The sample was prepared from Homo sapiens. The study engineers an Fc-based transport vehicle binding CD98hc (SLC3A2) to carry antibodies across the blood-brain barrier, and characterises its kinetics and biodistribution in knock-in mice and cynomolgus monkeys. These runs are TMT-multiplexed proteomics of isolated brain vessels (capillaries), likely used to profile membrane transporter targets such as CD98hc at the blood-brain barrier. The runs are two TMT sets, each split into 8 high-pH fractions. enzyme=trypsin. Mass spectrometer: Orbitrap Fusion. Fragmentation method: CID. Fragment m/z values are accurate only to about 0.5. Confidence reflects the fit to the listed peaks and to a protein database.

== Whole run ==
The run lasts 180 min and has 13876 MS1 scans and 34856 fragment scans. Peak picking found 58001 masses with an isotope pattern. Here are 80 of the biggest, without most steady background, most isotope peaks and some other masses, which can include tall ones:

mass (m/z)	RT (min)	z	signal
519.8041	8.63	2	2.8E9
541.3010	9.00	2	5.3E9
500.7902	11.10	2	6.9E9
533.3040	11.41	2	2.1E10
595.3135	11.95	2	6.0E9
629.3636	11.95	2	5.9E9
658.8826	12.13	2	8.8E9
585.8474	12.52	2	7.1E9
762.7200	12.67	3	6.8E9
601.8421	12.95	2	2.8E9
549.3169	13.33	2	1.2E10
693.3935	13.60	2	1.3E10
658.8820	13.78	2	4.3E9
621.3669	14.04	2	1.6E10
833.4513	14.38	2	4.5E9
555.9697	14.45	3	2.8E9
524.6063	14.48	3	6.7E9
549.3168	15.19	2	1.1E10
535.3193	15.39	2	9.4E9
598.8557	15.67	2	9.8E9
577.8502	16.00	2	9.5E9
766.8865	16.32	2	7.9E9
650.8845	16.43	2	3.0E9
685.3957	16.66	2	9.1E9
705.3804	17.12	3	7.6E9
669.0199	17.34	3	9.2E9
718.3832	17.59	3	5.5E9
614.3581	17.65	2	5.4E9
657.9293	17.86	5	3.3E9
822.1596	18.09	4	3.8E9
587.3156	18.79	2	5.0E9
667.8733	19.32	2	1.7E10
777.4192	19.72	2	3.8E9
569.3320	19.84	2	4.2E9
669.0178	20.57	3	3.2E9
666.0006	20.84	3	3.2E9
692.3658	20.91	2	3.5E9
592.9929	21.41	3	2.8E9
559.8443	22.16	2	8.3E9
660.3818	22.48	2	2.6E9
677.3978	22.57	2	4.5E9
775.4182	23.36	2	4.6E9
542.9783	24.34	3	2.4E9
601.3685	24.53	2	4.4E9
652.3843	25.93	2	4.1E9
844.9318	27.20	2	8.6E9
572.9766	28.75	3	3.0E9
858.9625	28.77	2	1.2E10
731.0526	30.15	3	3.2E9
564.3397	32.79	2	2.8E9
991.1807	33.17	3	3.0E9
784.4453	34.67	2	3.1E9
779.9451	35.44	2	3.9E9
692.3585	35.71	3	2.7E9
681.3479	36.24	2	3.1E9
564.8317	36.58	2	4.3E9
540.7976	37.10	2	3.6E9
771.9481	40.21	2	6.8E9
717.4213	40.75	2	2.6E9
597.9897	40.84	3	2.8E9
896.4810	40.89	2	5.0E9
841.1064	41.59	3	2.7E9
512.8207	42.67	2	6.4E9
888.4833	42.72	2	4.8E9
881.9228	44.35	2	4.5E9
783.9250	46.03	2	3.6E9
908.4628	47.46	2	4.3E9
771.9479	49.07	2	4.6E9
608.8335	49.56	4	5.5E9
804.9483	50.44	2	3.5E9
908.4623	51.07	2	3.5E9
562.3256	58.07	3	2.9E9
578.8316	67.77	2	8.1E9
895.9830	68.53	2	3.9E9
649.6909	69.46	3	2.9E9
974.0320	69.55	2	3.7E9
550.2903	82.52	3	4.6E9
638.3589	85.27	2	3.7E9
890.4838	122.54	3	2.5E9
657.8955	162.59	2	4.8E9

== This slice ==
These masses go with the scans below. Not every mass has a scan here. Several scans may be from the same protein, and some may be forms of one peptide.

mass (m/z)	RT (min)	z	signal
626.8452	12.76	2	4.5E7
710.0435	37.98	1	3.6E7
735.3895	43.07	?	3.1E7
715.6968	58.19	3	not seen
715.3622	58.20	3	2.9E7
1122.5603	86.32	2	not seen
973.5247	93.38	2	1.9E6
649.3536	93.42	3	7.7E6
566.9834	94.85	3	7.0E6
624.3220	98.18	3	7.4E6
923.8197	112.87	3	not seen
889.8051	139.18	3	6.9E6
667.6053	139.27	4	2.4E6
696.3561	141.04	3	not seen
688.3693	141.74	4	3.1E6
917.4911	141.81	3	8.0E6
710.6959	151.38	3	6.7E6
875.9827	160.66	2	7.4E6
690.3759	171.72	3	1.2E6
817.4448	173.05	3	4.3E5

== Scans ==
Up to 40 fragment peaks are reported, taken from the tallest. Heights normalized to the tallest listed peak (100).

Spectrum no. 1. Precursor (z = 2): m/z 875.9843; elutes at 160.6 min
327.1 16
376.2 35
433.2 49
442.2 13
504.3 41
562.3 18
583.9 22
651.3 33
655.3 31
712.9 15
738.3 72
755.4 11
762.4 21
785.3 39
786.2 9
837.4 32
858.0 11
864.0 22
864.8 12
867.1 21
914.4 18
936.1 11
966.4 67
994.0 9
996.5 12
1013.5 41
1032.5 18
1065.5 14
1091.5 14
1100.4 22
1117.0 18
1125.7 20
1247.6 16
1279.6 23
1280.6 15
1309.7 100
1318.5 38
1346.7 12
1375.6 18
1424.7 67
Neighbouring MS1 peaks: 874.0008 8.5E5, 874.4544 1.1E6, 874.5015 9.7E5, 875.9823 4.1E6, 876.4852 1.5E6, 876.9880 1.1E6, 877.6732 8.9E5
Proposed sequence: NLVDPFVEVSFAGK[+229.1629] (prob. 0.99)
Protein: Myoferlin (MYOF, Q9NZM1) (or a close relative)
Ions assigned: 327.1 [b3+], 376.2 [y1+], 433.2 [y2+], 442.2 [b4+], 504.3 [y3+], 651.3 [y4+], 655.3 [y10++], 712.9 [y11++], 738.3 [y5+], 762.4 [y12++], 785.3 [b7+], 786.2 [b7+ iso1], 837.4 [y6+], 867.1 [prec-H2O++], 914.4 [b8+], 966.4 [y7+], 996.5 [b9-NH3+], 1013.5 [b9+], 1065.5 [y8+], 1100.4 [b10+], 1247.6 [b11+], 1309.7 [y10+], 1318.5 [b12+], 1375.6 [b13+], 1424.7 [y11+]

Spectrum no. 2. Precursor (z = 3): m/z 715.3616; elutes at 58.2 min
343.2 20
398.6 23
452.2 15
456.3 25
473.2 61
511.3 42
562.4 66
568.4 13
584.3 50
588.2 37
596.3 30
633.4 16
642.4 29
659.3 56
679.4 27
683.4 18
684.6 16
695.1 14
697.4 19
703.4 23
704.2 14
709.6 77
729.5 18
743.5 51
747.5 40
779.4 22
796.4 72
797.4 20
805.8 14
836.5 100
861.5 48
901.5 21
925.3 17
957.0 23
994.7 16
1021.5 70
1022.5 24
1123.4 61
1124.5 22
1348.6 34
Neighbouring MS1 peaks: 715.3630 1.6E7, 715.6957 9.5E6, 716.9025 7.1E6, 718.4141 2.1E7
Proposed sequence: [+229.1629]-LLQYNC[+57.0215]PTEHADLQGR (prob. 0.99)
Protein: Uveal autoantigen with coiled-coil domains and ankyrin repeats (UACA, Q9BZF9)
Ions assigned: 343.2 [b1+], 398.6 [y7++], 456.3 [b2+], 473.2 [y4+], 511.3 [b6++], 562.4 [y10++], 584.3 [b3+], 588.2 [y5+], 633.4 [y11-H2O++], 642.4 [y11++], 659.3 [y6+], 709.6 [prec-H2O+++], 729.5 [b4-H2O+], 743.5 [b10++], 747.5 [b4+], 796.4 [y7+], 797.4 [y7+ iso1], 836.5 [b12++], 861.5 [b5+], 901.5 [y15++], 925.3 [y8+], 957.0 [b14++], 1021.5 [b6+], 1022.5 [b6+ iso1], 1123.4 [y10+], 1124.5 [y10+ iso1], 1348.6 [b9+]

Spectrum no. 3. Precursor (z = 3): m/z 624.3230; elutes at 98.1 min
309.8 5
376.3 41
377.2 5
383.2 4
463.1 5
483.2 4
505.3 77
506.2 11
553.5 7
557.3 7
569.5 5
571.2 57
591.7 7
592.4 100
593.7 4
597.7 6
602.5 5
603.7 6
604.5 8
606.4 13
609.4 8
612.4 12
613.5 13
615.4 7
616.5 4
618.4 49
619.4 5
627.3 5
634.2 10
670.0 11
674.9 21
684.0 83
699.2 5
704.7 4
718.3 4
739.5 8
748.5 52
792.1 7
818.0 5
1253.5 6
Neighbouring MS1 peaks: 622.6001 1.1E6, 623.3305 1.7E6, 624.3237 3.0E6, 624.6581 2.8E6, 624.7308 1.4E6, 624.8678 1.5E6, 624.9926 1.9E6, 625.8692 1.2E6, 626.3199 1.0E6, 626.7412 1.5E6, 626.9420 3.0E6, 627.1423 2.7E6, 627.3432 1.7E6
Proposed sequence: VHPEPGTWDSFLEK[+229.1629] (prob. 0.99)
Protein: Sulfotransferase 1A1 (SULT1A1, P50225)
Ions assigned: 376.3 [y1+], 377.2 [y1+ iso1], 383.2 [y4++], 463.1 [b4+], 505.3 [y2+], 506.2 [y2+ iso1], 618.4 [y3+], 619.4 [y3+ iso1], 627.3 [b11++], 674.9 [b12-H2O++], 684.0 [b12++], 704.7 [y10++], 718.3 [b7+], 739.5 [b13-H2O++], 748.5 [b13++], 818.0 [y12++], 1253.5 [b11+]

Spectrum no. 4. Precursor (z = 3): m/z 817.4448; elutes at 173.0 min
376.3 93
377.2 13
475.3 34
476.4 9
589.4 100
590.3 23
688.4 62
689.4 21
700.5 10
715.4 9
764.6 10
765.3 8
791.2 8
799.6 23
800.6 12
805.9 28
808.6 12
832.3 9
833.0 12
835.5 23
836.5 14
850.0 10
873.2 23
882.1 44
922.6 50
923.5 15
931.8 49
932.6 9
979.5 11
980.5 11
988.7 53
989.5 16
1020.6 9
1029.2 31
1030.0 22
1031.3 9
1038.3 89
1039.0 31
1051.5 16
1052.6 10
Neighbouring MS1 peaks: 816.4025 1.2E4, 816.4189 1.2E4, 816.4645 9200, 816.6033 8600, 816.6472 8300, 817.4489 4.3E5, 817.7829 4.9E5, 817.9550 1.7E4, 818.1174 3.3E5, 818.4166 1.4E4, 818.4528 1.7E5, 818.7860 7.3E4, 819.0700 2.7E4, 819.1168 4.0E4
Proposed sequence: GTHGVIVVYDVTSAESFVNVK[+229.1629] (prob. 0.90)
Protein: Ras-related protein Rab-35 (RAB35, Q15286)
Ions assigned: 376.3 [y1+], 377.2 [y1+ iso1], 475.3 [y2+], 476.4 [y2+ iso1], 589.4 [y3+], 590.3 [y3+ iso1], 688.4 [y4+], 689.4 [y4+ iso1], 700.5 [b14++], 808.6 [b16++], 835.5 [y5+], 836.5 [y5+ iso1], 882.1 [b17++], 922.6 [y6+], 923.5 [y6+ iso1], 931.8 [b18++], 979.5 [b19-H2O++], 988.7 [b19++], 1029.2 [b20-H2O++], 1038.3 [b20++], 1051.5 [y7+], 1052.6 [y7+ iso1]

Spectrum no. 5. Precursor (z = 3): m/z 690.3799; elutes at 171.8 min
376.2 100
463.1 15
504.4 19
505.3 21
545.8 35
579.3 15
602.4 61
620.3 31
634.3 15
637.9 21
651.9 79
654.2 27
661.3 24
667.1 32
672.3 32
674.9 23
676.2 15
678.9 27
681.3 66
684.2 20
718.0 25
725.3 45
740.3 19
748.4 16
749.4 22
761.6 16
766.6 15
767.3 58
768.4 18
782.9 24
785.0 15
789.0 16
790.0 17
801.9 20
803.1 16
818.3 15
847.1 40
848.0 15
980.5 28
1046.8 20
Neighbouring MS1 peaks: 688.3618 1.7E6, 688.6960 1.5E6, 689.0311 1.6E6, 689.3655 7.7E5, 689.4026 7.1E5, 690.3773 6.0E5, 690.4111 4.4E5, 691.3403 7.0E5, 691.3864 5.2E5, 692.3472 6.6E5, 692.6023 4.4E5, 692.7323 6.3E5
Proposed sequence: [+229.1629]-VYVELQELVM[+15.9949]DEK[+229.1629] (prob. 0.99)
Protein: Band 3 anion transport protein (SLC4A1, P02730)
Ions assigned: 376.2 [y1+], 505.3 [y2+], 545.8 [b7++], 602.4 [b8++], 620.3 [y3+], 651.9 [b9++], 725.3 [b10++], 740.3 [y10++], 749.4 [y4-H2O+], 767.3 [y4+], 768.4 [y4+ iso1], 782.9 [b11++], 847.1 [b12++]

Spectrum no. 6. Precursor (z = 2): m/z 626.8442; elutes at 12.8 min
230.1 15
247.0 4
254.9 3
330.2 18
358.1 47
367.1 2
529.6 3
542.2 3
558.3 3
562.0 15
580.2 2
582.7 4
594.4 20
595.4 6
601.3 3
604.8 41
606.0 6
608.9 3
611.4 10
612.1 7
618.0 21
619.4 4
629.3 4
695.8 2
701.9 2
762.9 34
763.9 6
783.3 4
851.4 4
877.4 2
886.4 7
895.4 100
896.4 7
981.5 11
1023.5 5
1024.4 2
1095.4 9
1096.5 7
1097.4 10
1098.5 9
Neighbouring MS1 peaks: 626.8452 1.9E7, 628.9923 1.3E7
Proposed sequence: [+229.1629]-QPSSPGPTPR (prob. 0.99)
Protein: Alpha-1-syntrophin (SNTA1, Q13424)
Ions assigned: 330.2 [a1+], 358.1 [b1+], 542.2 [b3+], 601.3 [a4+], 611.4 [b4-H2O+], 618.0 [prec-H2O++], 629.3 [b4+], 783.3 [b6+], 877.4 [y9-H2O+], 895.4 [y9+], 896.4 [y9+ iso1], 981.5 [b8+]

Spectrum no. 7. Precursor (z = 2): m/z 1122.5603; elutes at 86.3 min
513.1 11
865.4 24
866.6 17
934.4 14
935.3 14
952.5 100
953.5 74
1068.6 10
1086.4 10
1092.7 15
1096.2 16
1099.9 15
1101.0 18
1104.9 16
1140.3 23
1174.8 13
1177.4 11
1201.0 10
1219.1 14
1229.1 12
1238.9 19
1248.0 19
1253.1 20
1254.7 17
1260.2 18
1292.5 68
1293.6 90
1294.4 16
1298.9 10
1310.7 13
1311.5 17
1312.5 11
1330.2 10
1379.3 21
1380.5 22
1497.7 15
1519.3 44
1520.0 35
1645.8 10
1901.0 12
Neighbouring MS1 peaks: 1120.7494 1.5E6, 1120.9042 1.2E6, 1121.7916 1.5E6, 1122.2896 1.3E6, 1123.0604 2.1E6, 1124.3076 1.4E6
Proposed sequence: no peptide assigned

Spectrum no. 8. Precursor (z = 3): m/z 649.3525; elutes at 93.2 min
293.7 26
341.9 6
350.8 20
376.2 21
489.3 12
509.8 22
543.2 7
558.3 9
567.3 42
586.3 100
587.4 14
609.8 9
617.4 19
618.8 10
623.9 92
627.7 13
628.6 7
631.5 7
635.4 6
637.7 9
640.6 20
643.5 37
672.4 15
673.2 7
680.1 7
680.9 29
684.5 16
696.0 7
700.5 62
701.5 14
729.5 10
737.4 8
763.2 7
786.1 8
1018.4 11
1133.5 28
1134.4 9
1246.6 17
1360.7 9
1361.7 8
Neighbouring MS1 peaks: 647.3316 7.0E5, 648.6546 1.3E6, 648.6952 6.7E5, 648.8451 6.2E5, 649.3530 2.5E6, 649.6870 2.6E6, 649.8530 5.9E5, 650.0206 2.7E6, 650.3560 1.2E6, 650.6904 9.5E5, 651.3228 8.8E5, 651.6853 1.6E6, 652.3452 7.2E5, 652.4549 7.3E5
Proposed sequence: [+229.1629]-AGDISC[+57.0215]NADINPLK[+229.1629] (prob. 0.99)
Protein: Integrin alpha-2 (ITGA2, P17301)
Ions assigned: 293.7 [y3++ or b4++], 350.8 [y4++], 376.2 [y1+], 489.3 [y2+], 509.8 [b8++], 558.3 [a4+ or b9-H2O++], 567.3 [b9++], 586.3 [y3+ or b4+], 623.9 [b10++], 637.7 [y9++], 643.5 [prec-H2O+++], 680.9 [y10++ or b11++], 700.5 [y4+], 701.5 [y4+ iso1], 729.5 [b12++], 737.4 [y11++], 786.1 [b13++ or y12-H2O++], 1018.4 [b8+], 1133.5 [b9+], 1134.4 [b9+ iso1], 1246.6 [b10+], 1360.7 [y10+ or b11+]

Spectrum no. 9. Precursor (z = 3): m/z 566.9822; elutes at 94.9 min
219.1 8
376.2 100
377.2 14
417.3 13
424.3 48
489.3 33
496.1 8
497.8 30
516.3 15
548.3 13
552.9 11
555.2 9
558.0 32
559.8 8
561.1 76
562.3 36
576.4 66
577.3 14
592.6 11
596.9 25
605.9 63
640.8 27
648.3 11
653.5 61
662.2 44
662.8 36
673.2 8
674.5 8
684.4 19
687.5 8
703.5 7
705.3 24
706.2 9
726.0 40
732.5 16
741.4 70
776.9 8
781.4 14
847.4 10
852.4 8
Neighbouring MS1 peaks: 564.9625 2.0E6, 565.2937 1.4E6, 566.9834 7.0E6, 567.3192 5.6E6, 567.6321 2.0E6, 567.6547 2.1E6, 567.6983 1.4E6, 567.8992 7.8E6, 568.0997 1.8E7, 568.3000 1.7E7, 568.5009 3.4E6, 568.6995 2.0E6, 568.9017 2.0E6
Proposed sequence: HRPDLLDFESLK[+229.1629] (prob. 0.99)
Protein: Spectrin beta chain, non-erythrocytic 2 (SPTBN2, O15020)
Ions assigned: 376.2 [y1+], 377.2 [y1+ iso1], 424.3 [b7++], 489.3 [y2+], 497.8 [b8++], 561.1 [prec-H2O+++], 576.4 [y3+], 577.3 [y3+ iso1], 596.9 [b10-H2O++], 605.9 [b10++], 653.5 [b11-H2O++], 662.2 [b11++], 703.5 [y10++], 705.3 [y4+], 706.2 [y4+ iso1], 732.5 [b6+], 781.4 [y11++], 847.4 [b7+], 852.4 [y5+]

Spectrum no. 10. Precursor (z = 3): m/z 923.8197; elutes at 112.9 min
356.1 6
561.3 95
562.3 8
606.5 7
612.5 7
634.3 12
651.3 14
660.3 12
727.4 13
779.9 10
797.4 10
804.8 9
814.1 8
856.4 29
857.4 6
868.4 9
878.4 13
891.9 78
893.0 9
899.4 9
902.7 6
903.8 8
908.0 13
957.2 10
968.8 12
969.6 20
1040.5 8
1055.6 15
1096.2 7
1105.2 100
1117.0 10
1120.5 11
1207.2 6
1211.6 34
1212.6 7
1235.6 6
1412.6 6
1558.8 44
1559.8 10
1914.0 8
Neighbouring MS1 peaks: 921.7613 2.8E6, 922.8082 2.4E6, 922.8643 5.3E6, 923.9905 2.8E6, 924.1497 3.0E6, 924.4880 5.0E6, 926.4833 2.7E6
Proposed sequence: [+229.1629]-VVNAAIATASSASGEPEEPVVPSTTR (prob. 0.90)
Protein: Spectrin beta chain, non-erythrocytic 2 (SPTBN2, O15020)
Ions assigned: 561.3 [y5+], 562.3 [y5+ iso1], 606.5 [y11++], 660.3 [y6+], 779.9 [b15++], 797.4 [b6+], 856.4 [y8+], 857.4 [y8+ iso1], 868.4 [b7+], 891.9 [y18-H2O++], 957.2 [b18++], 969.6 [b8+], 1040.5 [b9+], 1055.6 [b20++], 1096.2 [b21-H2O++], 1105.2 [b21++], 1211.6 [y11+], 1212.6 [y11+ iso1], 1412.6 [b14-NH3+], 1558.8 [b15+], 1559.8 [b15+ iso1], 1914.0 [b18+]

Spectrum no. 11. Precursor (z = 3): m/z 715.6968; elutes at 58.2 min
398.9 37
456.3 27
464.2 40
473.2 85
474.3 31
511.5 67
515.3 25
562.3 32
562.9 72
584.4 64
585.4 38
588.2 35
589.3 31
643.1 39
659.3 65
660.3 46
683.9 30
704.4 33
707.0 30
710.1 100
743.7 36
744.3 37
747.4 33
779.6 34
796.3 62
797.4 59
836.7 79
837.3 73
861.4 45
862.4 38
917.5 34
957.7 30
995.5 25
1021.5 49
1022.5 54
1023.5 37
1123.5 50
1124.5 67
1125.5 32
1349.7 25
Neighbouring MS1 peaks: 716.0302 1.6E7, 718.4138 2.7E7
Proposed sequence: [+229.1629]-LLQYNC[+57.0215]PTEHADLQGR at M+1 (prob. 0.70); else [+229.1629]-LLQYN[+0.9840]C[+57.0215]PTEHADLQGR (prob. 0.15); else another sequence or form (prob. 0.15)
Protein: Uveal autoantigen with coiled-coil domains and ankyrin repeats (UACA, Q9BZF9)
Ions assigned (first sequence): 398.9 [y7++], 456.3 [b2+], 473.2 [y4+], 474.3 [y4+ iso1], 515.3 [y13-NH3+++ or y13-H2O+++], 562.3 [y10++], 584.4 [b3+], 588.2 [y5+], 659.3 [y6+], 743.7 [b10++], 747.4 [b4+], 796.3 [y7+], 836.7 [b12++], 861.4 [b5+], 1021.5 [b6+], 1123.5 [y10+]

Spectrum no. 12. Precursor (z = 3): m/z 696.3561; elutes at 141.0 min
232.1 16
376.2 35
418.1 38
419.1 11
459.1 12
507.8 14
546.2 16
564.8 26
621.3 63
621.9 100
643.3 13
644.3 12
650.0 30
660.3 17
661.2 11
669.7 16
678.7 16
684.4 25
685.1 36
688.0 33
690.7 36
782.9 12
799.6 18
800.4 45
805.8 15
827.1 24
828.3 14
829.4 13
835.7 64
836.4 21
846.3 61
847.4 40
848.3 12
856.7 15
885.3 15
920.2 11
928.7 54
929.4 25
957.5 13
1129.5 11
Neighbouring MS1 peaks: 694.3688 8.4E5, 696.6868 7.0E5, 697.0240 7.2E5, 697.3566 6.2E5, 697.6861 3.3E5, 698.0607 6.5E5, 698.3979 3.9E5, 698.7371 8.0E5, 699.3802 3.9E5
Proposed sequence: [+229.1629]-WVQLEENLGENGAWGR (prob. 0.99)
Protein: Band 3 anion transport protein (SLC4A1, P02730)
Ions assigned: 232.1 [y2+], 418.1 [y3+], 419.1 [y3+ iso1], 507.8 [b6++], 546.2 [y5+], 564.8 [b7++], 621.3 [b8++], 643.3 [b3+], 650.0 [b9++], 660.3 [y6+], 800.4 [b12++], 835.7 [b13++], 836.4 [y15++], 846.3 [y8+], 847.4 [y8+ iso1], 885.3 [b5+], 928.7 [b14++], 957.5 [b15++]

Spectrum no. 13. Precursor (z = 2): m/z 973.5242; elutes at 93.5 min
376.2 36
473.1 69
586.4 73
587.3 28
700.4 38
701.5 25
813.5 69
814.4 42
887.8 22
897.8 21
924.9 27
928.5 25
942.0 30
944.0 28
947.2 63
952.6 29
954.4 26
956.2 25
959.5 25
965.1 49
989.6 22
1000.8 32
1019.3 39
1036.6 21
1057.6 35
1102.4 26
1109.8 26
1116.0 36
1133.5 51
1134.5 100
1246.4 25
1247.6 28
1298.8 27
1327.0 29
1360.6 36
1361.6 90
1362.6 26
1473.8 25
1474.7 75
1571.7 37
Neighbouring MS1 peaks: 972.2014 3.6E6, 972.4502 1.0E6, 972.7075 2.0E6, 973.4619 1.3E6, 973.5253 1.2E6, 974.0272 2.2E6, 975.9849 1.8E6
Same neutral mass as scan 8, in a different charge state and at about the same time. Shared peaks include that scan's b9+, b10+, y1+ and y4+.
Proposed sequence: [+229.1629]-AGDISC[+57.0215]NADINPLK[+229.1629] (prob. 0.99)
Protein: Integrin alpha-2 (ITGA2, P17301)
Ions assigned: 376.2 [y1+], 473.1 [b3+], 586.4 [y3+], 587.3 [y3+ iso1], 700.4 [y4+], 813.5 [y5+], 814.4 [y5+ iso1], 928.5 [y6+], 1133.5 [b9+], 1246.4 [b10+], 1360.6 [y10+ or b11+], 1473.8 [y11+]

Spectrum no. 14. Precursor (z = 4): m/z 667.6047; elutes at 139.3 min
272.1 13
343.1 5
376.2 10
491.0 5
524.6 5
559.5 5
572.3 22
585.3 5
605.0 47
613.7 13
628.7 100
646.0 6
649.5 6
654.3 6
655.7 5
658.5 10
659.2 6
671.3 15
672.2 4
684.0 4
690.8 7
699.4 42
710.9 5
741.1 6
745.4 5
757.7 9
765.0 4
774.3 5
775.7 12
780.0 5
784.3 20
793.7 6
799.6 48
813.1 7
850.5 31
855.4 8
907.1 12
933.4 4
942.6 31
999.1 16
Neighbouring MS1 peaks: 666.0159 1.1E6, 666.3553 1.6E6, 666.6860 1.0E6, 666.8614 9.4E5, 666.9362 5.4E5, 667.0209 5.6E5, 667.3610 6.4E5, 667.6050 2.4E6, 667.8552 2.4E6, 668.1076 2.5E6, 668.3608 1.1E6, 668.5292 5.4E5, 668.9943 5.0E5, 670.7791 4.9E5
Proposed sequence: [+229.1629]-GLVTTLHEGDDFGQLALVNDAPR (prob. 0.90)
Protein: Rap guanine nucleotide exchange factor 3 (RAPGEF3, O95398)
Ions assigned: 272.1 [y2+], 343.1 [y3+], 572.3 [y5+], 654.3 [y6-NH3+], 671.3 [y6+], 672.2 [y6+ iso1], 757.7 [b12++], 784.3 [y7+], 850.5 [b14++], 855.4 [y8+], 907.1 [b15++], 942.6 [b16++], 999.1 [b17++]

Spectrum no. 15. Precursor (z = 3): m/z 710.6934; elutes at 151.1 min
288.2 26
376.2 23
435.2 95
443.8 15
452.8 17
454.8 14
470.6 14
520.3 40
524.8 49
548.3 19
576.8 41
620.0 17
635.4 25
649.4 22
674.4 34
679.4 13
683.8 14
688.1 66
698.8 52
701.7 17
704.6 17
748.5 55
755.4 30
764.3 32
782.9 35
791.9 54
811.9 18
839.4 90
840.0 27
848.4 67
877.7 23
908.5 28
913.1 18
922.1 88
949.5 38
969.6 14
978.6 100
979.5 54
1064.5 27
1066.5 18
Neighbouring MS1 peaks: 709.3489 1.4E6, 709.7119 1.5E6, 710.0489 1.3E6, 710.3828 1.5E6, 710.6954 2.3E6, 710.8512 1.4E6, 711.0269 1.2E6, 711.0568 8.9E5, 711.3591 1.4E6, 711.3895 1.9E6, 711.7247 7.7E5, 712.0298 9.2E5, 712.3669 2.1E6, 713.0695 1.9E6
Proposed sequence: [+229.1629]-YLEIC[+57.0215]SADGQDTLFLR (prob. 0.99)
Protein: Alpha-1-syntrophin (SNTA1, Q13424)
Ions assigned: 288.2 [y2+], 435.2 [y3+], 454.8 [b5++], 548.3 [y4+], 620.0 [b9++], 635.4 [b3+], 649.4 [y5+], 683.8 [b10++], 748.5 [y13++ or b4+], 764.3 [y6+], 782.9 [b12-H2O++], 791.9 [b12++], 839.4 [b13-H2O++], 848.4 [b13++], 908.5 [b5+], 913.1 [b14-H2O++], 922.1 [b14++], 949.5 [y8+], 969.6 [b15-H2O++], 978.6 [b15++], 1064.5 [y9+], 1066.5 [b7+]

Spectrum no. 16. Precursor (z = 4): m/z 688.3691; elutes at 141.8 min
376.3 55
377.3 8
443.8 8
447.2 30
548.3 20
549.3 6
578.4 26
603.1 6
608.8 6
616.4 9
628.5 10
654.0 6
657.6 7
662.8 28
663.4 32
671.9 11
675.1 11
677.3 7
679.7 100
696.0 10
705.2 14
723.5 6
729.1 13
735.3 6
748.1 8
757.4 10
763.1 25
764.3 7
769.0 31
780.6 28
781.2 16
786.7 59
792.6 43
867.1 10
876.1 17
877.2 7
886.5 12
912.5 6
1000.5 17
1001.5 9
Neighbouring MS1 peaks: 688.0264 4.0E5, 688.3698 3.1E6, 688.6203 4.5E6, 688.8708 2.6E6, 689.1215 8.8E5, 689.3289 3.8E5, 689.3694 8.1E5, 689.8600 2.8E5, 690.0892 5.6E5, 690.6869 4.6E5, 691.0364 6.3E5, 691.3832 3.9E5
Proposed sequence: [+229.1629]-VDISLENPGTSPALEAYSETAK[+229.1629] (prob. 0.99)
Protein: Integrin alpha-2 (ITGA2, P17301)
Ions assigned: 376.3 [y1+], 377.3 [y1+ iso1], 447.2 [y2+], 548.3 [y3+], 549.3 [y3+ iso1], 616.4 [a4+], 628.5 [b10++], 662.8 [b11-H2O++], 671.9 [b11++], 677.3 [y4+], 696.0 [y11-H2O++], 705.2 [y11++], 757.4 [b5+], 867.1 [y15-H2O++], 876.1 [y15++], 886.5 [b6+], 912.5 [b16++], 1000.5 [b7+], 1001.5 [b7+ iso1]

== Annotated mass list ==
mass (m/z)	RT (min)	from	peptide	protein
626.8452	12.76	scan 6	[+229.1629]-QPSSPGPTPR	SNTA1
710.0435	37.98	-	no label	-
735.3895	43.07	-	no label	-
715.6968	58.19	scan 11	[+229.1629]-LLQYNC[+57.0215]PTEHADLQGR at M+1 (modification uncertain)	UACA
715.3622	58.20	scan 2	[+229.1629]-LLQYNC[+57.0215]PTEHADLQGR	UACA
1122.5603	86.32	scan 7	no label	-
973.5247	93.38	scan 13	[+229.1629]-AGDISC[+57.0215]NADINPLK[+229.1629]	ITGA2
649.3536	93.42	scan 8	[+229.1629]-AGDISC[+57.0215]NADINPLK[+229.1629]	ITGA2
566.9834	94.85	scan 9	HRPDLLDFESLK[+229.1629]	SPTBN2
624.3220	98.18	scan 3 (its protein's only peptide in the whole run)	VHPEPGTWDSFLEK[+229.1629]	SULT1A1 (rests on one peptide)
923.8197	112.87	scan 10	[+229.1629]-VVNAAIATASSASGEPEEPVVPSTTR	SPTBN2
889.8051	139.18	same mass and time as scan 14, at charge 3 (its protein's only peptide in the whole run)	[+229.1629]-GLVTTLHEGDDFGQLALVNDAPR	RAPGEF3 (rests on one peptide)
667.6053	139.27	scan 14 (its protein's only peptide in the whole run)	[+229.1629]-GLVTTLHEGDDFGQLALVNDAPR	RAPGEF3 (rests on one peptide)
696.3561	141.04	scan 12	[+229.1629]-WVQLEENLGENGAWGR	SLC4A1
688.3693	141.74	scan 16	[+229.1629]-VDISLENPGTSPALEAYSETAK[+229.1629]	ITGA2
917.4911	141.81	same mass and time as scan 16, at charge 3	[+229.1629]-VDISLENPGTSPALEAYSETAK[+229.1629]	ITGA2
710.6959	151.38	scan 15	[+229.1629]-YLEIC[+57.0215]SADGQDTLFLR	SNTA1
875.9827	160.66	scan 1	NLVDPFVEVSFAGK[+229.1629]	MYOF (or a close relative)
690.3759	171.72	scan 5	[+229.1629]-VYVELQELVM[+15.9949]DEK[+229.1629]	SLC4A1
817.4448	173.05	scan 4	GTHGVIVVYDVTSAESFVNVK[+229.1629]	RAB35

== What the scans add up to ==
- Scans 5 and 12: 2 peptides of Band 3 anion transport protein (SLC4A1, P02730). These scans cover residues 57-69 and 81-96 of its 911 residues.
- Scans 6 and 15: 2 peptides of Alpha-1-syntrophin (SNTA1, Q13424). These scans cover residues 198-207 and 235-250 of its 505 residues.
- Scans 8, 13 and 16: 2 peptides of Integrin alpha-2 (ITGA2, P17301). These scans cover residues 758-779 and 1014-1027 of its 1181 residues.
- Scans 9 and 10: 2 peptides of Spectrin beta chain, non-erythrocytic 2 (SPTBN2, O15020). These scans cover residues 218-229 and 2322-2347 of its 2390 residues.